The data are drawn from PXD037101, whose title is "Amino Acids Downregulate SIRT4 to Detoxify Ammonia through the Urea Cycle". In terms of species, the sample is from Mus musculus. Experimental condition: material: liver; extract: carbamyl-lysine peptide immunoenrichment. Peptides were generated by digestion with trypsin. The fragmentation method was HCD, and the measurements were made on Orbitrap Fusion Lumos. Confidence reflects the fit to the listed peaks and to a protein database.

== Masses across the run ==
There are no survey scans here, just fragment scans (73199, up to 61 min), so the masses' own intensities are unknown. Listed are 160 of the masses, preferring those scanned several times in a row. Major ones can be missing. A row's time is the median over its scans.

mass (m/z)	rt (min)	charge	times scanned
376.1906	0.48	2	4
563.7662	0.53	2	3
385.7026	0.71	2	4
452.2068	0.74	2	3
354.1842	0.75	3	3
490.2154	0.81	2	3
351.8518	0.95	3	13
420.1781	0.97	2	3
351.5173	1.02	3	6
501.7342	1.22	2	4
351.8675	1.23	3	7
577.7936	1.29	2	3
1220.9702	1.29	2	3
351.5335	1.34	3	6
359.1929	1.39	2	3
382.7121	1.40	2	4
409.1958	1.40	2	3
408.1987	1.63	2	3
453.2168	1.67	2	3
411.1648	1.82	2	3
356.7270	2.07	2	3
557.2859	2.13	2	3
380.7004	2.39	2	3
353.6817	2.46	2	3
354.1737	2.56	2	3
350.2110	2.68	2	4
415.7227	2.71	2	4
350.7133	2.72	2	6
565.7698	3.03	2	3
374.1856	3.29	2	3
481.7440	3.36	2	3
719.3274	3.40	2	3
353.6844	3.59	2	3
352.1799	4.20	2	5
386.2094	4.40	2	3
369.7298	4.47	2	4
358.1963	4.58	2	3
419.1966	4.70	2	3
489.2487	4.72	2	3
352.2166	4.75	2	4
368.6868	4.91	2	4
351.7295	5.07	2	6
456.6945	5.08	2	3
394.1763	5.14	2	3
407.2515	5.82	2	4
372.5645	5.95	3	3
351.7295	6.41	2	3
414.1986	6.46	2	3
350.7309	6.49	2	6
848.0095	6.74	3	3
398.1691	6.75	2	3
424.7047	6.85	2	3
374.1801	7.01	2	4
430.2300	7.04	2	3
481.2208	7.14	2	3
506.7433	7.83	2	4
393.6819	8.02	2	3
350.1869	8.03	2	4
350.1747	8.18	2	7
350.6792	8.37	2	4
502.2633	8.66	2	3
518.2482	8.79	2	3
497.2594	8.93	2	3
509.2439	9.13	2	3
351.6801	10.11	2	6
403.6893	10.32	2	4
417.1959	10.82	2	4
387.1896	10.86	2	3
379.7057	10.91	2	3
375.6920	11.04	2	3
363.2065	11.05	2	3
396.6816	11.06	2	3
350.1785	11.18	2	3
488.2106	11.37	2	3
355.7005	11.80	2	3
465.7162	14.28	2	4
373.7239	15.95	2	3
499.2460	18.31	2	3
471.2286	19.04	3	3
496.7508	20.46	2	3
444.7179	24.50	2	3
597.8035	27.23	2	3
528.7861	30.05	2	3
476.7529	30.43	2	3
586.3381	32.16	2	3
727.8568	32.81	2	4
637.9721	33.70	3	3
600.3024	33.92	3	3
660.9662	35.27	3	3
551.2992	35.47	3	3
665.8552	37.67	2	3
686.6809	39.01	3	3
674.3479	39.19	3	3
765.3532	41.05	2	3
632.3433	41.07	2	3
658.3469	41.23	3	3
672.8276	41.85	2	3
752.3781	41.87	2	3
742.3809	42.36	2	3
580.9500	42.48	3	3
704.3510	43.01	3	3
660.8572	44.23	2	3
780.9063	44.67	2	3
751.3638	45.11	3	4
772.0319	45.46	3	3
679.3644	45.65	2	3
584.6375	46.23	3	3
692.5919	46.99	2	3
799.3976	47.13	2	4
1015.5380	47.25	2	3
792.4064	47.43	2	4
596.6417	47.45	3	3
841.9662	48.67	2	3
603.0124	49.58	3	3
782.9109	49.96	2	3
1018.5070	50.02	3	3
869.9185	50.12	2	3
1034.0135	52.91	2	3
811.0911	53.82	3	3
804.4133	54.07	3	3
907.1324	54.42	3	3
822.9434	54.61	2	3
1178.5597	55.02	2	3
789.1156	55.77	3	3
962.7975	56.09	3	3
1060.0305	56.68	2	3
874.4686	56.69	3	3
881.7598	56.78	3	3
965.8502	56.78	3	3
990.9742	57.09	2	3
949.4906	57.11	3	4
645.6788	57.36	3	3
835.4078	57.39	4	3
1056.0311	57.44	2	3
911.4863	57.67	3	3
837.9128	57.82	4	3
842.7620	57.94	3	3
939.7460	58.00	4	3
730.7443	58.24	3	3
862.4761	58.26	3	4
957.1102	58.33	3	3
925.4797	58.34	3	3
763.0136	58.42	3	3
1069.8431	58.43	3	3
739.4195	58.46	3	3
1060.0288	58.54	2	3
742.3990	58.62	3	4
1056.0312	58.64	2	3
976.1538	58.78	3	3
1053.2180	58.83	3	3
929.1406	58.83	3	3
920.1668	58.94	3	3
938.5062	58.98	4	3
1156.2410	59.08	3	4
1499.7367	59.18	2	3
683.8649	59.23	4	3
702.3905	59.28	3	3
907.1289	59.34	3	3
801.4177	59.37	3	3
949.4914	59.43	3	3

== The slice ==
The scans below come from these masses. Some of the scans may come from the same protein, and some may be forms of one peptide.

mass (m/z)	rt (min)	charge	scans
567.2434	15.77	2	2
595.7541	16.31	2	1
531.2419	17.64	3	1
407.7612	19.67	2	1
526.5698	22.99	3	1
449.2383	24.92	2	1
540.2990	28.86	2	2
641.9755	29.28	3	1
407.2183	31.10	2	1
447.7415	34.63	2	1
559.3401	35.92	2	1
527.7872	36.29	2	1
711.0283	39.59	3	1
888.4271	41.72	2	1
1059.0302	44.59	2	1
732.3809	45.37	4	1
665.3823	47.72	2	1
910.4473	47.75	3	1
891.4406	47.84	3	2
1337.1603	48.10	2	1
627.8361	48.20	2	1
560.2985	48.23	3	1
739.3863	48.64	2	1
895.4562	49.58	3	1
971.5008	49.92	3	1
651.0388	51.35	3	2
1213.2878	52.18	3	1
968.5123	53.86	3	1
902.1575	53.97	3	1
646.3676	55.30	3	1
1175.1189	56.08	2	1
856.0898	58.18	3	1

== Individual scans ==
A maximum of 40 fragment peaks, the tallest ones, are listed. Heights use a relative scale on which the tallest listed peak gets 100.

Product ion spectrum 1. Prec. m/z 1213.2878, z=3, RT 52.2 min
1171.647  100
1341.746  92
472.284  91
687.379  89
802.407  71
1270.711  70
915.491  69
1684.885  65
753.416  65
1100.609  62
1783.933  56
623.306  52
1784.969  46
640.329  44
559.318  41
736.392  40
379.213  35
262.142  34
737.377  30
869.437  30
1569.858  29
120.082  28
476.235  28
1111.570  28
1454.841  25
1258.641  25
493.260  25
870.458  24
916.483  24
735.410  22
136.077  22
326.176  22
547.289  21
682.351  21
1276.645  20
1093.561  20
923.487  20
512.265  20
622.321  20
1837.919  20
Top hit: QIHNFISTSTFSQYTVVDDIAVAK[Carbamidomethyl]IDGASPLDK
Chance of being right: 0.90
Runners-up: nothing close
Source protein: Alcohol dehydrogenase 1 (Adh1, P00329)
Marked peaks: 120.082 immonium F, 136.077 immonium Y, 262.142 y2, 326.176 internal PLD, 379.213 b3, 472.284 y4, 476.235 b4-NH3, 493.260 b4, 512.265 internal IHNF, 559.318 y5, 622.321 b5-H2O, 623.306 b5-NH3, 640.329 b5, 682.351 b12++, 687.379 y7, 735.410 b6-H2O, 736.392 b6-NH3, 737.377 b13-H2O++, 753.416 b6, 802.407 y8, 869.437 b15-H2O++, 915.491 y9, 923.487 b8-H2O, 1100.609 y10, 1111.570 b10-H2O, 1171.647 y11, 1258.641 b11-H2O, 1270.711 y12, 1276.645 b11, 1341.746 y13, 1454.841 y14, 1569.858 y15, 1684.885 y16, 1837.919 b16-NH3

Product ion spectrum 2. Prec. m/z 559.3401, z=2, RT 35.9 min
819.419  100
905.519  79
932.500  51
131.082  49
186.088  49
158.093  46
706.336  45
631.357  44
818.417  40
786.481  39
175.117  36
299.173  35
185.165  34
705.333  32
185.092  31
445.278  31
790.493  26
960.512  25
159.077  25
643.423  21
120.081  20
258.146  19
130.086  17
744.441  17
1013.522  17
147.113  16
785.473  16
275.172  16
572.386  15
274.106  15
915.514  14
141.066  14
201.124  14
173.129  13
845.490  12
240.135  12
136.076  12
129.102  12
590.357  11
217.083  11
Top hit: VIDFAVK[Carbamidomethyl]IR
Chance of being right: 0.70
Runners-up: anything else (confidence 0.30)
Source protein: Electron transfer flavoprotein subunit beta (Etfb, Q9DCW4), if the peptide is right
Marked peaks: 120.081 immonium F, 158.093 y1-NH3, 175.117 y1, 185.165 a2, 572.386 y4, 643.423 y5, 790.493 y6, 905.519 y7

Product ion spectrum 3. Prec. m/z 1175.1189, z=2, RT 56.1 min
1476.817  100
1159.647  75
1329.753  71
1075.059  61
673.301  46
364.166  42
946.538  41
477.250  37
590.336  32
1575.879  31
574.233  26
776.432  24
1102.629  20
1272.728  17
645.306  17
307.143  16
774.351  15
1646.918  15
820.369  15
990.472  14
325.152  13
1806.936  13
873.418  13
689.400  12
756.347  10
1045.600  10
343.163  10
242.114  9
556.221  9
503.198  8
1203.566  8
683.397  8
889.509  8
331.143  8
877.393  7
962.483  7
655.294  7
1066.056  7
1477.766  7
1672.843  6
Top hit: VTPGSTC[Carbamidomethyl]AVFGLGGVGLSVIIGC[Carbamidomethyl]K
Chance of being right: 0.99
Runners-up: nothing close
Source protein: Alcohol dehydrogenase 1 (Adh1, P00329)
Marked peaks: 242.114 internal PGS, 307.143 y2, 331.143 internal C[Carbamidomethyl]AV, 343.163 internal TPGS, 364.166 y3, 477.250 y4, 590.336 y5, 689.400 y6, 756.347 b8-H2O, 774.351 b8, 776.432 y7, 873.418 b9, 889.509 y8, 946.538 y9, 1045.600 y10, 1066.056 y22-H2O++, 1075.059 y22++, 1102.629 y11, 1159.647 y12, 1272.728 y13, 1329.753 y14, 1476.817 y15, 1575.879 y16, 1646.918 y17, 1806.936 y18

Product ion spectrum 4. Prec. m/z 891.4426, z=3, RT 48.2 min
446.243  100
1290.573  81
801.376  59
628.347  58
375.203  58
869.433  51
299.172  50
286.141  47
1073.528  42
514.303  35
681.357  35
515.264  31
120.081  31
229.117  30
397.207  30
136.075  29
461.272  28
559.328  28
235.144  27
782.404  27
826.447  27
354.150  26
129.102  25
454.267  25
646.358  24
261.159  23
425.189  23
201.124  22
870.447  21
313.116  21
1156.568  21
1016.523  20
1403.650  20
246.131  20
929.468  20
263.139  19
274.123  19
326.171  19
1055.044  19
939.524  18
Top hit: IDGASPLDKVC[Carbamidomethyl]LIGC[Carbamidomethyl]GFSTGYGSAVK
Chance of being right: 0.90
Runners-up: nothing close
Source protein: Alcohol dehydrogenase 1 (Adh1, P00329)
Marked peaks: 120.081 immonium F, 129.102 y1-H2O, 136.075 immonium Y, 201.124 a2, 229.117 b2, 286.141 b3, 326.171 internal PLD, 454.267 internal PLDK, 461.272 y5, 681.357 y7, 782.404 y8, 869.433 y9, 1016.523 y10, 1073.528 y11, 1156.568 b11, 1290.573 y13, 1403.650 y14

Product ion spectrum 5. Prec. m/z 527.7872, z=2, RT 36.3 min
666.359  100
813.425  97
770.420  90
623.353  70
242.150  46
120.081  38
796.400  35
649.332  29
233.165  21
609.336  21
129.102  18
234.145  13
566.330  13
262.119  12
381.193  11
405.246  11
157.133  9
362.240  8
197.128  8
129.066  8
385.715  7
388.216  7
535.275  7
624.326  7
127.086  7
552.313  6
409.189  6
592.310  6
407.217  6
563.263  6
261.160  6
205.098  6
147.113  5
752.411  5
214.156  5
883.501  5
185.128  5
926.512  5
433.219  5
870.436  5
Top hit: GAIFGGFK[Carbamyl]SK
Chance of being right: 0.90
Runners-up: nothing close
Source protein: Alcohol dehydrogenase 1 (Adh1, P00329)
Marked peaks: 120.081 immonium F, 129.066 b2, 129.102 y1-H2O, 147.113 y1, 157.133 internal AI-CO, 185.128 internal AI, 205.098 internal FG, 214.156 a3, 233.165 internal IF-CO, 234.145 y2, 242.150 b3, 261.160 internal IF, 262.119 internal FGG, 388.216 y3-NH3, 405.246 y3, 407.217 y7++, 409.189 internal FGGF, 433.219 internal GGFK[Carbamyl], 552.313 y4, 592.310 y5-NH3, 609.336 y5, 649.332 y6-NH3, 666.359 y6, 796.400 y7-NH3, 813.425 y7, 926.512 y8

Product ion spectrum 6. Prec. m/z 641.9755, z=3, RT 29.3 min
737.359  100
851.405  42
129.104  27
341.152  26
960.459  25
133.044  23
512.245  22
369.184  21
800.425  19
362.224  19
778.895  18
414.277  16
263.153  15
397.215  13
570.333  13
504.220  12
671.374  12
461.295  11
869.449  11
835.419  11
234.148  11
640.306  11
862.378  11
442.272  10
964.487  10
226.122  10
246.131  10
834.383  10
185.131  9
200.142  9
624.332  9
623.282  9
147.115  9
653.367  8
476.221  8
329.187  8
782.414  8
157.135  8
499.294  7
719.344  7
Top hit: AKELGATEC[Carbamidomethyl]INPQDYSK
Chance of being right: 0.99
Runners-up: nothing close
Source protein: Alcohol dehydrogenase 1 (Adh1, P00329)
Marked peaks: 129.104 y1-H2O, 133.044 immonium C(cam), 147.115 y1, 200.142 b2, 226.122 internal PQ, 234.148 y2, 329.187 b3, 341.152 internal PQD, 369.184 y6++, 397.215 y3, 414.277 a4, 442.272 b4, 499.294 b5, 504.220 internal TEC[Carbamidomethyl]I, 512.245 y4, 570.333 b6, 623.282 y5-NH3, 640.306 y5, 653.367 b7-H2O, 671.374 b7, 719.344 y6-H2O, 737.359 y6, 782.414 b8-H2O, 800.425 b8, 834.383 y7-NH3, 851.405 y7, 960.459 b9, 964.487 y8

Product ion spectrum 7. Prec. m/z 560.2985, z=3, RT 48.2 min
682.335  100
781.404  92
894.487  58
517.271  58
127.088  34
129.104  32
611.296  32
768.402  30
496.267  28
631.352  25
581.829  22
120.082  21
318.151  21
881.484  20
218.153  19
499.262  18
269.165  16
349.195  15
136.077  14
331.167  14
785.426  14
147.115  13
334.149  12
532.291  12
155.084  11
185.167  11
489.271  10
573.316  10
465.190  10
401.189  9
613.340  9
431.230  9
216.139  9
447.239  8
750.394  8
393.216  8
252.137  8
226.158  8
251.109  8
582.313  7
Top hit: SKDSVPK[Carbamyl]LVADFMAK
Chance of being right: 0.90
Runners-up: nothing close
Source protein: Alcohol dehydrogenase 1 (Adh1, P00329)
Marked peaks: 120.082 immonium F, 129.104 y1-H2O, 147.115 y1, 216.139 b2, 218.153 y2, 269.165 internal PK[Carbamyl], 331.167 b3, 349.195 y3, 393.216 b7++, 465.190 internal ADFM, 489.271 a5, 496.267 y4, 499.262 b5-H2O, 517.271 b5, 573.316 y10-NH3++, 581.829 y10++, 611.296 y5, 631.352 y11++, 682.335 y6, 768.402 b7-NH3, 781.404 y7, 785.426 b7, 881.484 b8-NH3, 894.487 y8

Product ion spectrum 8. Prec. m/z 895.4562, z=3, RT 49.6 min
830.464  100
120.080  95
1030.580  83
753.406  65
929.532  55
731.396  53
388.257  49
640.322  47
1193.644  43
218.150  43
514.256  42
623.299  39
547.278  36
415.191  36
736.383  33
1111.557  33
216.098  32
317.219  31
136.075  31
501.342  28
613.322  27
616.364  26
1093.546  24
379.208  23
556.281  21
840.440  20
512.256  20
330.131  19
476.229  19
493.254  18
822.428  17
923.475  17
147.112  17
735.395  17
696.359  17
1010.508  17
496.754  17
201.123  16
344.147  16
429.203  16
Relative to scan 1, this peptide measures about 953.49 Da lighter. Recurring here: scan 1's b3, b4, b5 and b6. Shifted by that mass: scan 1's y10 to 147.112 (y1 here), y11 to 218.150 (y2 here), y12 to 317.219 (y3 here), y13 to 388.257 (y4 here), y14 to 501.342 (y5 here).
Top hit: QIHNFISTSTFSQYTVVDDIAVAK
Chance of being right: 0.99
Runners-up: nothing close
Source protein: Alcohol dehydrogenase 1 (Adh1, P00329)
Marked peaks: 120.080 immonium F, 136.075 immonium Y, 147.112 y1, 201.123 y2-NH3, 216.098 internal SQ, 218.150 y2, 317.219 y3, 330.131 internal VDD, 344.147 internal DDI, 379.208 b3, 388.257 y4, 476.229 b4-NH3, 493.254 b4, 501.342 y5, 556.281 b10-H2O++, 616.364 y6, 623.299 b5-NH3, 640.322 b5, 696.359 y13-NH3++, 731.396 y7, 735.395 b6-H2O, 736.383 b6-NH3, 753.406 b6, 822.428 b7-H2O, 830.464 y8, 840.440 b7, 923.475 b8-H2O, 929.532 y9, 1010.508 b9-H2O, 1030.580 y10, 1111.557 b10-H2O, 1193.644 y11

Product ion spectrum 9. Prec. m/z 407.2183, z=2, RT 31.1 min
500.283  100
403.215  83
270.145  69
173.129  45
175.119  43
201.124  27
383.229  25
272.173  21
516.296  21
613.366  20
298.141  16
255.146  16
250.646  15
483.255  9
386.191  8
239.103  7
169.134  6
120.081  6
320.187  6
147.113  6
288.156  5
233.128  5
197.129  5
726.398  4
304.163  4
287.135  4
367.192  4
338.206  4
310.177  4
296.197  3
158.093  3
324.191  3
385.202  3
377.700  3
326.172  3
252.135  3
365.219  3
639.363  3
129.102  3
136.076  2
Top hit: SD[Dehydrated]LLMPR
Chance of being right: 0.75
Runners-up: S[Dehydrated]DLLMPR (confidence 0.10)
The fragments leave the site open.
Source protein: Alcohol dehydrogenase 1 (Adh1, P00329)
Marked peaks (best match): 158.093 y1-NH3, 175.119 y1, 255.146 y2-NH3, 270.145 a3, 272.173 y2, 298.141 b3, 324.191 internal D[Dehydrated]LL, 385.202 y3-H2O, 386.191 y3-NH3, 403.215 y3, 516.296 y4, 726.398 y6

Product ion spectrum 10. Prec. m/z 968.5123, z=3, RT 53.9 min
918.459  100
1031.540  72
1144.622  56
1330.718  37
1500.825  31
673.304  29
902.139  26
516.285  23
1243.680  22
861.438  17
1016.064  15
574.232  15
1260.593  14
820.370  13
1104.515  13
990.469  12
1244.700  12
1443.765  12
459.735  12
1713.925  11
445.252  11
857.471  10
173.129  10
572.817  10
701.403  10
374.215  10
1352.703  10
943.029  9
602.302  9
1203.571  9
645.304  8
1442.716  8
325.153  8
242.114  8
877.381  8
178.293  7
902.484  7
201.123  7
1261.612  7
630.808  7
Top hit: VTPGSTC[Carbamidomethyl]AVFGLGGVGLSVIIGC[Carbamidomethyl]K[Carbamidomethyl]AAGAAR
Chance of being right: 0.40
Runners-up: anything else (confidence 0.60)
Source protein: Alcohol dehydrogenase 1 (Adh1, P00329), if the peptide is right
Marked peaks: 173.129 a2, 201.123 b2, 242.114 internal PGS, 374.215 y4, 445.252 y5, 459.735 y9++, 516.285 y6, 572.817 y11++, 574.232 internal PGSTC[Carbamidomethyl]A, 701.403 y7, 857.471 y18++, 861.438 y8, 918.459 y9, 1016.064 y21++, 1031.540 y10, 1144.622 y11, 1243.680 y12, 1330.718 y13, 1442.716 b16-H2O, 1500.825 y15, 1713.925 y18

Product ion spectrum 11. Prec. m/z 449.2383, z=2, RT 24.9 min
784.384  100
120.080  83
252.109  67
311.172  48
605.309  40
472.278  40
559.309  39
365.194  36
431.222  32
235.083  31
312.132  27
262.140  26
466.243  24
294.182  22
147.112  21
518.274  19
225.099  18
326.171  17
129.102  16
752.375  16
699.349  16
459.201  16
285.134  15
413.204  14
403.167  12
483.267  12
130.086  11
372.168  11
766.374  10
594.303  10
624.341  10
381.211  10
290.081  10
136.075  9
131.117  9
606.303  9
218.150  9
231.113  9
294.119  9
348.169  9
Against scan 1, this peptide measures about 2740.38 Da lighter. Recurring here: that scan's y2, y4 and y5.
Top hit: ID[Dehydrated]GASPLDK
Chance of being right: 0.85
Runners-up: anything else (confidence 0.15)
Source protein: Alcohol dehydrogenase 1 (Adh1, P00329)
Marked peaks: 129.102 y1-H2O, 130.086 y1-NH3, 147.112 y1, 262.140 y2, 326.171 internal PLD, 413.204 internal SPLD, 472.278 y4, 559.309 y5, 766.374 y8-H2O, 784.384 y8

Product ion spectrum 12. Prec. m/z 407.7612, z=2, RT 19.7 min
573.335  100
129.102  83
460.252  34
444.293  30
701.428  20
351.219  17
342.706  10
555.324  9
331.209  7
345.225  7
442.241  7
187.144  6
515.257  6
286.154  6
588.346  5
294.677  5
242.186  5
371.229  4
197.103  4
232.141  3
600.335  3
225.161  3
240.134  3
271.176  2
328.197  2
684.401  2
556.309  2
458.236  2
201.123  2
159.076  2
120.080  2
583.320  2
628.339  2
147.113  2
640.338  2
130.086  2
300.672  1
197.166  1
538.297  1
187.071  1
Top hit: LKEVGRI
Chance of being right: 0.98
Runners-up: nothing close
Source protein: Electron transfer flavoprotein subunit beta (Etfb, Q9DCW4)
Marked peaks: 225.161 b2-NH3, 242.186 b2, 271.176 y2-NH3, 328.197 y3-NH3, 342.706 y6-NH3++, 345.225 y3, 351.219 y6++, 371.229 b3, 442.241 internal EVGR, 444.293 y4, 555.324 y5-H2O, 556.309 y5-NH3, 573.335 y5, 684.401 y6-NH3, 701.428 y6

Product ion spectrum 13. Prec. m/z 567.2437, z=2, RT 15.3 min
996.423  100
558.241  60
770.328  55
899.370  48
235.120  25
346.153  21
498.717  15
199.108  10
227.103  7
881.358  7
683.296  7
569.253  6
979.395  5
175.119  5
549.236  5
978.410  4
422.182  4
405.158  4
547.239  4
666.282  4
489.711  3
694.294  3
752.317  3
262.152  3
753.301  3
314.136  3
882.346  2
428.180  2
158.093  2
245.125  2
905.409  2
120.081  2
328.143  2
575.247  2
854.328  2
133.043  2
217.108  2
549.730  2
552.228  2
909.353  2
Top hit: HPESNFC[Carbamidomethyl]SR
Chance of being right: 0.99
Runners-up: nothing close
Source protein: Alcohol dehydrogenase 1 (Adh1, P00329)
Marked peaks: 120.081 immonium F, 133.043 immonium C(cam), 158.093 y1-NH3, 175.119 y1, 199.108 internal PE-CO, 217.108 b2-H2O, 227.103 internal PE, 235.120 b2, 245.125 y2-NH3, 262.152 y2, 314.136 internal PES, 346.153 b3-H2O, 405.158 y3-NH3, 422.182 y3, 428.180 internal PESN, 489.711 y8-H2O++, 498.717 y8++, 552.228 y4-NH3, 558.241 precursor-H2O++, 569.253 y4, 575.247 internal PESNF, 683.296 y5, 694.294 b6-H2O, 752.317 y6-H2O, 753.301 y6-NH3, 770.328 y6, 854.328 b7-H2O, 881.358 y7-H2O, 882.346 y7-NH3, 899.370 y7, 978.410 y8-H2O, 979.395 y8-NH3, 996.423 y8

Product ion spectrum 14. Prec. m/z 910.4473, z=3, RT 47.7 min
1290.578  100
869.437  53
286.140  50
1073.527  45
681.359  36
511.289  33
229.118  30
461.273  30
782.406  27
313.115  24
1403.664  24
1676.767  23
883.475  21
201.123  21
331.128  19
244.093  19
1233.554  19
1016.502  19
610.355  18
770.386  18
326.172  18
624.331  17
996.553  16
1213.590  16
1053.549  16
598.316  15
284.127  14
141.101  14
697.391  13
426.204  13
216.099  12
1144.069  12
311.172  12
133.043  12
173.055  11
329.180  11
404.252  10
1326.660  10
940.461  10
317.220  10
Compared with scan 4, the neutral mass is about 57.01 Da heavier. Recurring here: scan 4's y5, y7, y8, y9, y10, y11, y13 and y14. Shifted by that mass: scan 4's b11 to 1213.590.
Top hit: IDGASPLDK[Carbamidomethyl]VC[Carbamidomethyl]LIGC[Carbamidomethyl]GFSTGYGSAVK
Chance of being right: 0.70
Runners-up: anything else (confidence 0.30)
Source protein: Alcohol dehydrogenase 1 (Adh1, P00329), if the peptide is right
Marked peaks: 133.043 immonium C(cam), 173.055 internal DG, 201.123 a2, 216.099 internal GAS, 229.118 b2, 244.093 internal DGA, 286.140 b3, 317.220 y3, 326.172 internal PLD, 404.252 y4, 426.204 b5-H2O, 461.273 y5, 511.289 internal PLDK[Carbamidomethyl], 610.355 internal PLDK[Carbamidomethyl]V, 624.331 y6, 681.359 y7, 770.386 internal PLDK[Carbamidomethyl]VC[Carbamidomethyl], 782.406 y8, 869.437 y9, 1016.502 y10, 1053.549 b10, 1073.527 y11, 1213.590 b11, 1233.554 y12, 1290.578 y13, 1326.660 b12, 1403.664 y14, 1676.767 y16

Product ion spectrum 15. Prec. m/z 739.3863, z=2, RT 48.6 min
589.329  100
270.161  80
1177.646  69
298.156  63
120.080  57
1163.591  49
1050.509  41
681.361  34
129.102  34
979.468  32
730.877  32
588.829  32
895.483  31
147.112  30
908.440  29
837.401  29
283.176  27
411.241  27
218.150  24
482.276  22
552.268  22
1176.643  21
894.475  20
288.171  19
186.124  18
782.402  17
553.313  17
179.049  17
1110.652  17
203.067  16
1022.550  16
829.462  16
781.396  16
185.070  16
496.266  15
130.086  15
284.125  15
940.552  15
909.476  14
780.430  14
Compared with scan 7, the neutral mass is about 201.12 Da lighter. Recurring here: that scan's y1, y2, y4, y7 and y8.
Top hit: DSVPK[Carbamidomethyl]LVADFMAK
Chance of being right: 0.75
Runners-up: anything else (confidence 0.25)
Source protein: Alcohol dehydrogenase 1 (Adh1, P00329), if the peptide is right
Marked peaks: 120.080 immonium F, 129.102 y1-H2O, 130.086 y1-NH3, 147.112 y1, 203.067 b2, 218.150 y2, 284.125 b3-H2O, 496.266 y4, 588.829 y10++, 730.877 precursor-NH3++, 781.396 y7, 894.475 y8, 1176.643 y10

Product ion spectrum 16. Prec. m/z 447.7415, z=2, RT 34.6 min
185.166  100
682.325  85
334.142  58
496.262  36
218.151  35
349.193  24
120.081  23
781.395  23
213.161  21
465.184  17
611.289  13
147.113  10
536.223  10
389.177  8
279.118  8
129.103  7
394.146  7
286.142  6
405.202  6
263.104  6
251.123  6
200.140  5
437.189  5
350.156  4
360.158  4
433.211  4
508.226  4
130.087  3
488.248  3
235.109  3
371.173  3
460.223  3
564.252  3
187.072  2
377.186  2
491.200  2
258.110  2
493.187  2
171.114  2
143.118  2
Against scan 7, the neutral mass is about 784.41 Da lighter. The peaks in common include scan 7's y1, y2, y3, y4, y5, y6 and y7.
Top hit: LVADFMAK
Chance of being right: 0.99
Runners-up: nothing close
Source protein: Alcohol dehydrogenase 1 (Adh1, P00329)
Marked peaks: 120.081 immonium F, 129.103 y1-H2O, 130.087 y1-NH3, 143.118 internal VA-CO, 147.113 y1, 171.114 internal VA, 185.166 a2, 187.072 internal AD, 200.140 y2-H2O, 213.161 b2, 218.151 y2, 235.109 internal DF-CO, 251.123 internal FM-CO, 263.104 internal DF, 279.118 internal FM, 286.142 internal VAD, 334.142 internal ADF, 349.193 y3, 350.156 internal FMA, 394.146 internal DFM, 433.211 internal VADF, 465.184 internal ADFM, 496.262 y4, 611.289 y5, 682.325 y6, 781.395 y7

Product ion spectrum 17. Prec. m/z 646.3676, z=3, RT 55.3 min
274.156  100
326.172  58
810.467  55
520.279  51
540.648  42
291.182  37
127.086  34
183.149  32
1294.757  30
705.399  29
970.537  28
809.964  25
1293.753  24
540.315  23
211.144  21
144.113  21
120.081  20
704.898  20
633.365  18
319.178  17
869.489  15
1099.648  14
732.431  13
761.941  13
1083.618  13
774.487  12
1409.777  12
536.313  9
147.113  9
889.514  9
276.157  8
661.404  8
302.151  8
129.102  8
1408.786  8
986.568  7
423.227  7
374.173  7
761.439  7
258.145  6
Top hit: K[Carbamyl]FPLDPLITHVLPFEK
Chance of being right: 0.90
Runners-up: nothing close
Source protein: Alcohol dehydrogenase 1 (Adh1, P00329)
Marked peaks: 120.081 immonium F, 129.102 y1-H2O, 144.113 a1, 147.113 y1, 183.149 internal PL-CO, 211.144 internal PL, 258.145 y2-H2O, 276.157 y2, 291.182 a2, 302.151 b2-NH3, 319.178 b2, 326.172 internal PLD, 374.173 internal PFE, 423.227 y3, 520.279 y4, 536.313 internal PLDPL, 540.315 y14+++, 540.648 y14+++ M+1, 633.365 y5, 661.404 internal PLITHV, 704.898 y12++, 705.399 y12++ M+1, 732.431 y6, 761.439 y13++, 809.964 y14++, 869.489 y7, 970.537 y8, 1083.618 y9, 1293.753 y11, 1294.757 y11 M+1, 1408.786 y12, 1409.777 y12 M+1

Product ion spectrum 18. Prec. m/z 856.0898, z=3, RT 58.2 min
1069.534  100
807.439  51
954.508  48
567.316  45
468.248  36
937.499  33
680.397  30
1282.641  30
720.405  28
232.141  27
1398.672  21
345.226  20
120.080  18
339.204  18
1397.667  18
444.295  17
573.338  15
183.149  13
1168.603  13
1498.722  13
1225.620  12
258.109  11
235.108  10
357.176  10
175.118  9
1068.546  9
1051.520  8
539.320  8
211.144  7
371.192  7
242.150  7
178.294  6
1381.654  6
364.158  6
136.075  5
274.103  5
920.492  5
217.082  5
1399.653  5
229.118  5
Top hit: PIQEVLQEMTDGGVDFSFEVIGR
Chance of being right: 0.99
Runners-up: nothing close
Source protein: Alcohol dehydrogenase 1 (Adh1, P00329)
Marked peaks: 120.080 immonium F, 175.118 y1, 183.149 a2, 211.144 b2, 217.082 internal TD, 229.118 internal EV, 232.141 y2, 235.108 internal FS, 242.150 internal IQ, 258.109 internal QE, 274.103 internal TDG, 339.204 b3, 345.226 y3, 357.176 internal QEV, 371.192 internal IQE, 444.295 y4, 468.248 b4, 539.320 a5, 567.316 b5, 573.338 y5, 680.397 b6, 720.405 y6, 807.439 y7, 937.499 b8, 954.508 y8, 1051.520 b9-NH3, 1068.546 b9, 1069.534 y9, 1168.603 y10, 1225.620 y11, 1282.641 y12, 1397.667 y13, 1398.672 b13, 1498.722 y14

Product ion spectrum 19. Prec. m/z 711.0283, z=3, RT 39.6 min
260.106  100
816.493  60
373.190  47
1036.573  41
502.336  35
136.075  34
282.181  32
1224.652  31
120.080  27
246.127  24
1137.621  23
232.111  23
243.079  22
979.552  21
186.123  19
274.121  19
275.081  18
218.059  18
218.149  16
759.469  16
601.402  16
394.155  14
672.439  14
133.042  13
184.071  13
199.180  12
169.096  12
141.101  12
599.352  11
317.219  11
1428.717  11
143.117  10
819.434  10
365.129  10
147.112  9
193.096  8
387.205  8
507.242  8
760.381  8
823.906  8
Top hit: VC[Carbamidomethyl]LIGC[Carbamidomethyl]GFSTGYGSAVK[Carbamidomethyl]VAK
Chance of being right: 0.90
Runners-up: nothing close
Source protein: Alcohol dehydrogenase 1 (Adh1, P00329)
Marked peaks: 120.080 immonium F, 133.042 immonium C(cam), 136.075 immonium Y, 147.112 y1, 218.059 internal GC[Carbamidomethyl], 218.149 y2, 232.111 a2, 246.127 internal C[Carbamidomethyl]L-CO, 260.106 b2, 274.121 internal C[Carbamidomethyl]L, 275.081 internal GC[Carbamidomethyl]G, 317.219 y3, 365.129 internal C[Carbamidomethyl]GF, 373.190 b3, 387.205 internal C[Carbamidomethyl]LI, 502.336 y4, 601.402 y5, 672.439 y6, 759.469 y7, 816.493 y8, 979.552 y9, 1036.573 y10, 1137.621 y11, 1224.652 y12

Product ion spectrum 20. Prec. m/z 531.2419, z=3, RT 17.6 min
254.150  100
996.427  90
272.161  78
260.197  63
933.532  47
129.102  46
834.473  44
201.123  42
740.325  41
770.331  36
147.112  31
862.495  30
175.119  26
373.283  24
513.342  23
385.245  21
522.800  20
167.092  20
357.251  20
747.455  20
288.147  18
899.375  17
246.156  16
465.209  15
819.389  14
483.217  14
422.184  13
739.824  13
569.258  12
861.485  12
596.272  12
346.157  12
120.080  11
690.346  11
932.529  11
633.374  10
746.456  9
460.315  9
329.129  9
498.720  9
Relative to scan 13, this peptide measures about 458.23 Da heavier. Recurring here: that scan's y1, y3, y4, y6, y7, y8 and y8++.
Top hit: IC[Carbamidomethyl]K[Carbamidomethyl]HPESNFC[Carbamidomethyl]SR
Chance of being right: 0.65
Runners-up: IC[Carbamidomethyl]KH[Carbamidomethyl]PESNFC[Carbamidomethyl]SR (confidence 0.10); anything else (confidence 0.25)
The fragments leave the site open.
Source protein: Alcohol dehydrogenase 1 (Adh1, P00329), if the peptide is right
Marked peaks (best match): 120.080 immonium F, 175.119 y1, 422.184 y3, 483.217 internal C[Carbamidomethyl]K[Carbamidomethyl]H, 498.720 y8++, 569.258 y4, 739.824 y11++, 770.331 y6, 899.375 y7, 996.427 y8

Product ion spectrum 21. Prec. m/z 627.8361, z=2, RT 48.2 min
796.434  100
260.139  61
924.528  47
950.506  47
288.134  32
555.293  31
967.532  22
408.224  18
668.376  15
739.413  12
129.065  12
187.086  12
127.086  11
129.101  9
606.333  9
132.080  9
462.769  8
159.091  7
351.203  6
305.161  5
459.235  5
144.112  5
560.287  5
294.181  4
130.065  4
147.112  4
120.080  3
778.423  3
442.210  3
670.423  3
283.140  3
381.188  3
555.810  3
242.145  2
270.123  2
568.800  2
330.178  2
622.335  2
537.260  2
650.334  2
Top hit: TWK[Carbamyl]GAIFGGFK
Chance of being right: 0.90
Runners-up: nothing close
Source protein: Alcohol dehydrogenase 1 (Adh1, P00329)
Marked peaks: 120.080 immonium F, 129.065 internal GA, 129.101 y1-H2O, 147.112 y1, 159.091 immonium W, 260.139 a2, 270.123 b2-H2O, 288.134 b2, 294.181 y2, 351.203 y3, 408.224 y4, 442.210 b3-NH3, 459.235 b3, 555.293 y5, 568.800 y10-NH3++, 668.376 y6, 739.413 y7, 796.434 y8, 950.506 y9-NH3, 967.532 y9

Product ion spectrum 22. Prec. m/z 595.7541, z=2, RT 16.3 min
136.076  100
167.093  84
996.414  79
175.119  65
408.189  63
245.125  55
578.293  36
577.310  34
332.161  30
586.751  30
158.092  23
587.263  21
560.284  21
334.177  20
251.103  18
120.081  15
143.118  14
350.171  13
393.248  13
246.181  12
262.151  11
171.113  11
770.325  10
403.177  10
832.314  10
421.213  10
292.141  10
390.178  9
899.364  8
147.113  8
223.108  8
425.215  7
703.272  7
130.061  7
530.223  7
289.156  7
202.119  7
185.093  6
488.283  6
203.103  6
Compared with scan 13, the neutral mass is about 57.02 Da heavier. Shared peaks include that scan's y1, y2, y6, y7 and y8. Shifted by that mass: scan 13's b2 to 292.141.
Top hit: [Carbamidomethyl]-HPESNFC[Carbamidomethyl]SR
Chance of being right: 0.60
Runners-up: H[Carbamidomethyl]PESNFC[Carbamidomethyl]SR (confidence 0.30)
The fragments leave the site open.
Source protein: Alcohol dehydrogenase 1 (Adh1, P00329)
Marked peaks (best match): 120.081 immonium F, 158.092 y1-NH3, 167.093 a1, 175.119 y1, 245.125 y2-NH3, 262.151 y2, 292.141 b2, 403.177 b3-H2O, 586.751 precursor-H2O++, 770.325 y6, 899.364 y7, 996.414 y8

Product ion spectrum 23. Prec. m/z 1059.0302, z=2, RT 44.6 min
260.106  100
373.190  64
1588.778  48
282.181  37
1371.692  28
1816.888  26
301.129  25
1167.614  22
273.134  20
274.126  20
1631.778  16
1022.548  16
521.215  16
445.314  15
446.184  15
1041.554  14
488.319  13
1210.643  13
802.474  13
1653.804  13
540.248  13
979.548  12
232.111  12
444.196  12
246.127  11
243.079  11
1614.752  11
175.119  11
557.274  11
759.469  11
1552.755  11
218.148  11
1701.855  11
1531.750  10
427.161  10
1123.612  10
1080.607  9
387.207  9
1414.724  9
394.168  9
Relative to scan 19, this peptide measures about 14.02 Da lighter. The peaks in common include scan 19's b2, b3 and y2. Moved by the same mass: that scan's y4 to 488.319, y8 to 802.474, y10 to 1022.548, y11 to 1123.612, y12 to 1210.643.
Top hit: VC[Carbamidomethyl]LIGC[Carbamidomethyl]GFSTGYGSAVK[Carbamyl]VAK
Chance of being right: 0.80
Runners-up: anything else (confidence 0.20)
Source protein: Alcohol dehydrogenase 1 (Adh1, P00329), if the peptide is right
Marked peaks: 218.148 y2, 232.111 a2, 260.106 b2, 373.190 b3, 387.207 internal C[Carbamidomethyl]LI, 488.319 y4, 802.474 y8, 1022.548 y10, 1123.612 y11, 1210.643 y12, 1414.724 y14, 1614.752 y16-NH3, 1631.778 y16

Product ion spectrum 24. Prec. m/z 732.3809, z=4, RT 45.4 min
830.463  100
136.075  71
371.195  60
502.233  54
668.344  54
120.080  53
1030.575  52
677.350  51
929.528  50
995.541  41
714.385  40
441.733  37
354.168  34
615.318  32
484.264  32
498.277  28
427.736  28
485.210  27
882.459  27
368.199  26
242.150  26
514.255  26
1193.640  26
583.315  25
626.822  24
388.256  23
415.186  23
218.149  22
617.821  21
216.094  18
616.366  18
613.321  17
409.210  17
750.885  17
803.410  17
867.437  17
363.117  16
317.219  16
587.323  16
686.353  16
Relative to scan 8, the neutral mass is about 242.15 Da heavier. Shared peaks include scan 8's y2, y3, y4, y6, y8, y9, y10 and y11. Moved by the same mass: scan 8's b5 to 882.459 (b7 here), b6 to 995.541 (b8 here).
Top hit: GK[Carbamidomethyl]QIHNFISTSTFSQYTVVDDIAVAK
Chance of being right: 0.60
Runners-up: GKQIH[Carbamidomethyl]NFISTSTFSQYTVVDDIAVAK (confidence 0.10); anything else (confidence 0.30)
The fragments leave the site open.
Source protein: Alcohol dehydrogenase 1 (Adh1, P00329), if the peptide is right
Marked peaks (best match): 120.080 immonium F, 136.075 immonium Y, 218.149 y2, 242.150 internal QI, 317.219 y3, 368.199 b6++, 388.256 y4, 441.733 b7++, 498.277 b8++, 583.315 b10-H2O++, 616.366 y6, 626.822 b11-H2O++, 677.350 b12-H2O++, 686.353 b12++, 750.885 b13-H2O++, 803.410 b14++, 830.463 y8, 867.437 b15++, 882.459 b7, 929.528 y9, 995.541 b8, 1030.575 y10, 1193.640 y11

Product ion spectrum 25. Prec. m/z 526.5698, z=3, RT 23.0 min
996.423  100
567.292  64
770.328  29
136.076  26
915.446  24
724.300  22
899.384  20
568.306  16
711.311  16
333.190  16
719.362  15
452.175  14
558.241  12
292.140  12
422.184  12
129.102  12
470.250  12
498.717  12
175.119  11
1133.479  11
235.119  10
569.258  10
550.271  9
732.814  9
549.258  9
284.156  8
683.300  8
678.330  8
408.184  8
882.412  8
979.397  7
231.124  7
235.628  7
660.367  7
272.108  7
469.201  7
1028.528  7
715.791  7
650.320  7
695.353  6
Compared with scan 13, this peptide measures about 444.21 Da heavier. Shared peaks include that scan's y1, y3, y4, y5, y6, y7, y8 and y8++.
Top hit: IC[Carbamidomethyl]K[Carbamyl]HPESNFC[Carbamidomethyl]SR
Chance of being right: 0.50
Runners-up: [Carbamyl]-IC[Carbamidomethyl]KHPESNFC[Carbamidomethyl]SR (confidence 0.35); anything else (confidence 0.15)
The fragments leave the site open.
Source protein: Alcohol dehydrogenase 1 (Adh1, P00329)
Marked peaks (best match): 175.119 y1, 235.119 internal HP, 422.184 y3, 469.201 internal C[Carbamidomethyl]K[Carbamyl]H, 498.717 y8++, 558.241 y9-H2O++, 569.258 y4, 683.300 y5, 724.300 y11-NH3++, 732.814 y11++, 770.328 y6, 899.384 y7, 979.397 y8-NH3, 996.423 y8, 1133.479 y9

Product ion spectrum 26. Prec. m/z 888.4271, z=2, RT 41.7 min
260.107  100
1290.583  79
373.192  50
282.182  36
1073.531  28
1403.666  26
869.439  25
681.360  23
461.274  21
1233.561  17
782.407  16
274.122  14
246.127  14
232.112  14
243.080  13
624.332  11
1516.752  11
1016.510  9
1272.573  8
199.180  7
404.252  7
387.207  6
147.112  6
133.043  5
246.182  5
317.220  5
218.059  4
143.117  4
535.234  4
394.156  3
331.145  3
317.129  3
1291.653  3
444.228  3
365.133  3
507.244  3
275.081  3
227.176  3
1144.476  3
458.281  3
Against scan 19, the neutral mass is about 355.22 Da lighter. The peaks in common include that scan's b2, b3 and y1. Moved by the same mass: scan 19's y5 to 246.182 (y2 here), y6 to 317.220 (y3 here), y7 to 404.252 (y4 here), y8 to 461.274 (y5 here), y9 to 624.332 (y6 here).
Top hit: VC[Carbamidomethyl]LIGC[Carbamidomethyl]GFSTGYGSAVK
Chance of being right: 0.99
Runners-up: nothing close
Source protein: Alcohol dehydrogenase 1 (Adh1, P00329)
Marked peaks: 133.043 immonium C(cam), 147.112 y1, 199.180 internal LI-CO, 218.059 internal GC[Carbamidomethyl], 227.176 internal LI, 232.112 a2, 246.127 internal C[Carbamidomethyl]L-CO, 246.182 y2, 260.107 b2, 274.122 internal C[Carbamidomethyl]L, 275.081 internal GC[Carbamidomethyl]G, 317.220 y3, 331.145 internal IGC[Carbamidomethyl], 373.192 b3, 387.207 internal C[Carbamidomethyl]LI, 404.252 y4, 444.228 internal C[Carbamidomethyl]LIG, 461.274 y5, 624.332 y6, 681.360 y7, 782.407 y8, 869.439 y9, 1016.510 y10, 1073.531 y11, 1233.561 y12, 1272.573 y13-H2O, 1290.583 y13, 1403.666 y14, 1516.752 y15

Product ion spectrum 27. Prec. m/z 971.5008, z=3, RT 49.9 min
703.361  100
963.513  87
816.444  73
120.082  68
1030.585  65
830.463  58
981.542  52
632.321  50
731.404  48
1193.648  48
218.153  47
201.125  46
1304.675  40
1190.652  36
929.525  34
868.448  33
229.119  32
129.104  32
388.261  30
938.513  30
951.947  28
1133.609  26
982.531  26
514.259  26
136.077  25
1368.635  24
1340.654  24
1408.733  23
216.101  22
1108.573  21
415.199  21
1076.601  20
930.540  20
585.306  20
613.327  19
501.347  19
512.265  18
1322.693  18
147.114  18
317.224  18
Against scan 8, the neutral mass is about 228.13 Da heavier. Recurring here: scan 8's y3, y4, y5, y7, y8, y9, y10 and y11. Moved by the same mass: that scan's b5 to 868.448 (b7 here), b6 to 981.542 (b8 here).
Top hit: GK[Carbamyl]QIHNFISTSTFSQYTVVDDIAVAK
Chance of being right: 0.85
Runners-up: [Carbamyl]-GKQIHNFISTSTFSQYTVVDDIAVAK (confidence 0.05)
The fragments leave the site open.
Source protein: Alcohol dehydrogenase 1 (Adh1, P00329)
Marked peaks (best match): 120.082 immonium F, 129.104 y1-H2O, 136.077 immonium Y, 147.114 y1, 201.125 y2-NH3, 216.101 internal SQ, 218.153 y2, 229.119 internal DI, 317.224 y3, 388.261 y4, 501.347 y5, 512.265 internal IHNF, 585.306 b10++, 703.361 b6-H2O, 731.404 y7, 830.463 y8, 868.448 b7, 929.525 y9, 963.513 b8-H2O, 981.542 b8, 1030.585 y10, 1193.648 y11, 1304.675 y12-NH3, 1340.654 b12-NH3, 1408.733 y13

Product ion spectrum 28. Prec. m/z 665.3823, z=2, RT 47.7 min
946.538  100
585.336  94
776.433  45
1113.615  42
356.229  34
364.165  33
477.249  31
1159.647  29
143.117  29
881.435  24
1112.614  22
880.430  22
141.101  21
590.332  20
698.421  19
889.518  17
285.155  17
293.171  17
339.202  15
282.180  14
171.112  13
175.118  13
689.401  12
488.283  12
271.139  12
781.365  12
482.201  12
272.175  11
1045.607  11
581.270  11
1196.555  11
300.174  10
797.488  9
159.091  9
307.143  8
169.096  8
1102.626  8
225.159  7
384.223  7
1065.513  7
Compared with scan 3, the neutral mass is about 1019.47 Da lighter. Shared peaks include scan 3's y5, y6, y7, y8, y9, y10, y11 and y12.
Top hit: GLGGVGLSVIIGC[Carbamidomethyl]K
Chance of being right: 0.99
Runners-up: nothing close
Source protein: Alcohol dehydrogenase 1 (Adh1, P00329)
Marked peaks: 143.117 a2, 171.112 b2, 271.139 internal GGVG, 285.155 b4, 307.143 y2, 356.229 a5, 364.165 y3, 384.223 b5, 477.249 y4, 590.332 y5, 689.401 y6, 776.433 y7, 889.518 y8, 946.538 y9, 1045.607 y10, 1102.626 y11, 1159.647 y12

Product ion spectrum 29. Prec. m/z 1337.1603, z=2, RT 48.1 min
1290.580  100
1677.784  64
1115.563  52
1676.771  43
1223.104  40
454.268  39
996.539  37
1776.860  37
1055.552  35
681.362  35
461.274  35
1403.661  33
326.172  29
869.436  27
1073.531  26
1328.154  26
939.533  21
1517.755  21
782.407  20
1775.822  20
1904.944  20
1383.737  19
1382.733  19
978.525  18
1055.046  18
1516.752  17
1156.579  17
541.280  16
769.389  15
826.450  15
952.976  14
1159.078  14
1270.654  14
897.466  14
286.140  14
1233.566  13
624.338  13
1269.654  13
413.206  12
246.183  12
Top hit: IDGASPLDKVC[Carbamidomethyl]LIGC[Carbamidomethyl]GFSTGYGSAVK with an M+1 precursor
Chance of being right: 0.99
Runners-up: nothing close
Source protein: Alcohol dehydrogenase 1 (Adh1, P00329)
Marked peaks: 246.183 y2, 286.140 b3, 326.172 internal PLD, 413.206 internal SPLD, 454.268 internal PLDK, 461.274 y5, 624.338 y6, 681.362 y7, 782.407 y8, 869.436 y9, 897.466 b9, 978.525 b10-H2O, 996.539 b10, 1073.531 y11, 1156.579 b11, 1233.566 y12, 1269.654 b12, 1270.654 b12 M+1, 1290.580 y13, 1328.154 precursor-NH3++, 1382.733 b13, 1383.737 b13 M+1, 1403.661 y14, 1516.752 y15, 1517.755 y15 M+1, 1676.771 y16, 1677.784 y16 M+1, 1775.822 y17

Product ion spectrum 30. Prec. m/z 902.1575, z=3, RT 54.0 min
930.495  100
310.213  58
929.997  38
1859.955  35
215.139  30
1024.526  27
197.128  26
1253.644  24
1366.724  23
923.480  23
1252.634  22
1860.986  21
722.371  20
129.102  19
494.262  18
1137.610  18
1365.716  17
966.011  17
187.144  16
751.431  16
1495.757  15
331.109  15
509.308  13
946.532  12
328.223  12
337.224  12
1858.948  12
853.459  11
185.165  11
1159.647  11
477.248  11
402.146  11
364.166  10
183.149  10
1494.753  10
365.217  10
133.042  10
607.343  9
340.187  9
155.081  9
Top hit: VAK[Carbamidomethyl]VTPGSTC[Carbamidomethyl]AVFGLGGVGLSVIIGC[Carbamidomethyl]K
Chance of being right: 0.35
Runners-up: anything else (confidence 0.65)
Source protein: Alcohol dehydrogenase 1 (Adh1, P00329), if the peptide is right
Marked peaks: 129.102 y1-H2O, 133.042 immonium C(cam), 364.166 y3, 477.248 y4, 946.532 y9, 1159.647 y12

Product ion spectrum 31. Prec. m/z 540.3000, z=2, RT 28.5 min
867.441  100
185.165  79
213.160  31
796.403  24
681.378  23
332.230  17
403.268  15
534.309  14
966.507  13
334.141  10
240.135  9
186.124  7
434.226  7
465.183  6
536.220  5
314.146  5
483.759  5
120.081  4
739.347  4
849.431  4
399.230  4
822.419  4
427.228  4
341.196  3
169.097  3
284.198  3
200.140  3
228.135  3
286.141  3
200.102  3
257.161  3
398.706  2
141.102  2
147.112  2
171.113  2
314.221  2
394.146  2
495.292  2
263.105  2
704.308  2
Compared with scan 16, the neutral mass is about 185.12 Da heavier. Shared peaks include scan 16's b2 and y1. Shifted by that mass: scan 16's y2 to 403.268 (y3 here), y3 to 534.309 (y4 here), y4 to 681.378 (y5 here), y5 to 796.403 (y6 here), y6 to 867.441 (y7 here).
Top hit: LVADFMAK[Carbamidomethyl]K
Chance of being right: 0.80
Runners-up: LVADFMAKK[Carbamidomethyl] (confidence 0.10)
The fragments leave the site open.
Source protein: Alcohol dehydrogenase 1 (Adh1, P00329)
Marked peaks (best match): 120.081 immonium F, 147.112 y1, 171.113 internal VA, 185.165 a2, 213.160 b2, 257.161 internal AK[Carbamidomethyl], 263.105 internal DF, 284.198 b3, 286.141 internal VAD, 314.221 y2-H2O, 332.230 y2, 334.141 internal ADF, 341.196 y5++, 394.146 internal DFM, 398.706 y6++, 399.230 b4, 403.268 y3, 434.226 y7++, 465.183 internal ADFM, 483.759 y8++, 534.309 y4, 681.378 y5, 796.403 y6, 849.431 y7-H2O, 867.441 y7, 966.507 y8

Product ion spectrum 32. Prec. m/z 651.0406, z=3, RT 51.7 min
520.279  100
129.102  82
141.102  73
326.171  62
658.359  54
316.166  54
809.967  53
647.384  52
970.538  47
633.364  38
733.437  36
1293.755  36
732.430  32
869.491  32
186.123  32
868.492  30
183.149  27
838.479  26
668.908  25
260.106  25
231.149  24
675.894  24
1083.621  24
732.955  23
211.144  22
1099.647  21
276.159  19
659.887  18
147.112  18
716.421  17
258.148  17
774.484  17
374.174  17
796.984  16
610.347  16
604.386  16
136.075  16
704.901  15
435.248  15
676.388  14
Relative to scan 17, the neutral mass is about 14.02 Da heavier. Shared peaks include that scan's y5, y6, y7, y8, y9, y11, y12++ and y14++.
Top hit: K[Carbamidomethyl]FPLDPLITHVLPFEK
Chance of being right: 0.80
Runners-up: [Carbamidomethyl]-KFPLDPLITHVLPFEK (confidence 0.10)
The fragments leave the site open.
Source protein: Alcohol dehydrogenase 1 (Adh1, P00329)
Marked peaks (best match): 129.102 y1-H2O, 147.112 y1, 183.149 internal PL-CO, 211.144 internal PL, 258.148 y2-H2O, 276.159 y2, 316.166 b2-NH3, 326.171 internal PLD, 374.174 internal PFE, 435.248 y7++, 520.279 y4, 610.347 b10++, 633.364 y5, 647.384 y11++, 658.359 b5, 659.887 b11++, 704.901 y12++, 716.421 b12++, 732.430 y6, 809.967 y14++, 838.479 b14++, 868.492 b7, 869.491 y7, 970.538 y8, 1083.621 y9, 1293.755 y11

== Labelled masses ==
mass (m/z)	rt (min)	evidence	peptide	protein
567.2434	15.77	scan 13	HPESNFC[Carbamidomethyl]SR	Adh1
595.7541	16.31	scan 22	[Carbamidomethyl]-HPESNFC[Carbamidomethyl]SR (site uncertain)	Adh1
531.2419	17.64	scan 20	IC[Carbamidomethyl]K[Carbamidomethyl]HPESNFC[Carbamidomethyl]SR (uncertain)	Adh1, if the peptide is right
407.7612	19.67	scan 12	LKEVGRI	Etfb
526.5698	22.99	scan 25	IC[Carbamidomethyl]K[Carbamyl]HPESNFC[Carbamidomethyl]SR (site uncertain)	Adh1
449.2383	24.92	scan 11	ID[Dehydrated]GASPLDK	Adh1
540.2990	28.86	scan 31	LVADFMAK[Carbamidomethyl]K (site uncertain)	Adh1
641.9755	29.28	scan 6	AKELGATEC[Carbamidomethyl]INPQDYSK	Adh1
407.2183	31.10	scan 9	SD[Dehydrated]LLMPR (site uncertain)	Adh1
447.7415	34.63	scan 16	LVADFMAK	Adh1
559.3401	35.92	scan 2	VIDFAVK[Carbamidomethyl]IR (uncertain)	Etfb, if the peptide is right
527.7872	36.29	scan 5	GAIFGGFK[Carbamyl]SK	Adh1
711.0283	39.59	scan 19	VC[Carbamidomethyl]LIGC[Carbamidomethyl]GFSTGYGSAVK[Carbamidomethyl]VAK	Adh1
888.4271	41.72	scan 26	VC[Carbamidomethyl]LIGC[Carbamidomethyl]GFSTGYGSAVK	Adh1
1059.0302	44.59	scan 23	VC[Carbamidomethyl]LIGC[Carbamidomethyl]GFSTGYGSAVK[Carbamyl]VAK (uncertain)	Adh1, if the peptide is right
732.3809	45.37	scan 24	GK[Carbamidomethyl]QIHNFISTSTFSQYTVVDDIAVAK (uncertain)	Adh1, if the peptide is right
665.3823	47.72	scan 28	GLGGVGLSVIIGC[Carbamidomethyl]K	Adh1
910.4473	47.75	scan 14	IDGASPLDK[Carbamidomethyl]VC[Carbamidomethyl]LIGC[Carbamidomethyl]GFSTGYGSAVK (uncertain)	Adh1, if the peptide is right
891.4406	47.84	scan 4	IDGASPLDKVC[Carbamidomethyl]LIGC[Carbamidomethyl]GFSTGYGSAVK	Adh1
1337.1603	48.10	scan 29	IDGASPLDKVC[Carbamidomethyl]LIGC[Carbamidomethyl]GFSTGYGSAVK with an M+1 precursor	Adh1
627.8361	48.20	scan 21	TWK[Carbamyl]GAIFGGFK	Adh1
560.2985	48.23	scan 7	SKDSVPK[Carbamyl]LVADFMAK	Adh1
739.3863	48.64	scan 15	DSVPK[Carbamidomethyl]LVADFMAK (uncertain)	Adh1, if the peptide is right
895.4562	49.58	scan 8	QIHNFISTSTFSQYTVVDDIAVAK	Adh1
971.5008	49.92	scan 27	GK[Carbamyl]QIHNFISTSTFSQYTVVDDIAVAK (site uncertain)	Adh1
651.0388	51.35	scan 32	K[Carbamidomethyl]FPLDPLITHVLPFEK (site uncertain)	Adh1
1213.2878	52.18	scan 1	QIHNFISTSTFSQYTVVDDIAVAK[Carbamidomethyl]IDGASPLDK	Adh1
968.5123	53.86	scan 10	VTPGSTC[Carbamidomethyl]AVFGLGGVGLSVIIGC[Carbamidomethyl]K[Carbamidomethyl]AAGAAR (only a guess)	Adh1, if the peptide is right
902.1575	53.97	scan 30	VAK[Carbamidomethyl]VTPGSTC[Carbamidomethyl]AVFGLGGVGLSVIIGC[Carbamidomethyl]K (only a guess)	Adh1, if the peptide is right
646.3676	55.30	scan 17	K[Carbamyl]FPLDPLITHVLPFEK	Adh1
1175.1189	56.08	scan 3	VTPGSTC[Carbamidomethyl]AVFGLGGVGLSVIIGC[Carbamidomethyl]K	Adh1
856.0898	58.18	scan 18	PIQEVLQEMTDGGVDFSFEVIGR	Adh1

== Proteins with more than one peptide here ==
- Scans 1, 3, 4, 5, 6, 7, 8, 9, 11, 13, 16, 17, 18, 19, 21, 22, 25, 26, 27, 28, 29, 31 and 32: 20 peptides of Alcohol dehydrogenase 1 (Adh1, P00329). These scans cover residues 103-121, 135-213, 233-272 and 314-355 of its 375 residues. Scans 10, 14, 15, 20, 23, 24 and 30 may belong here too.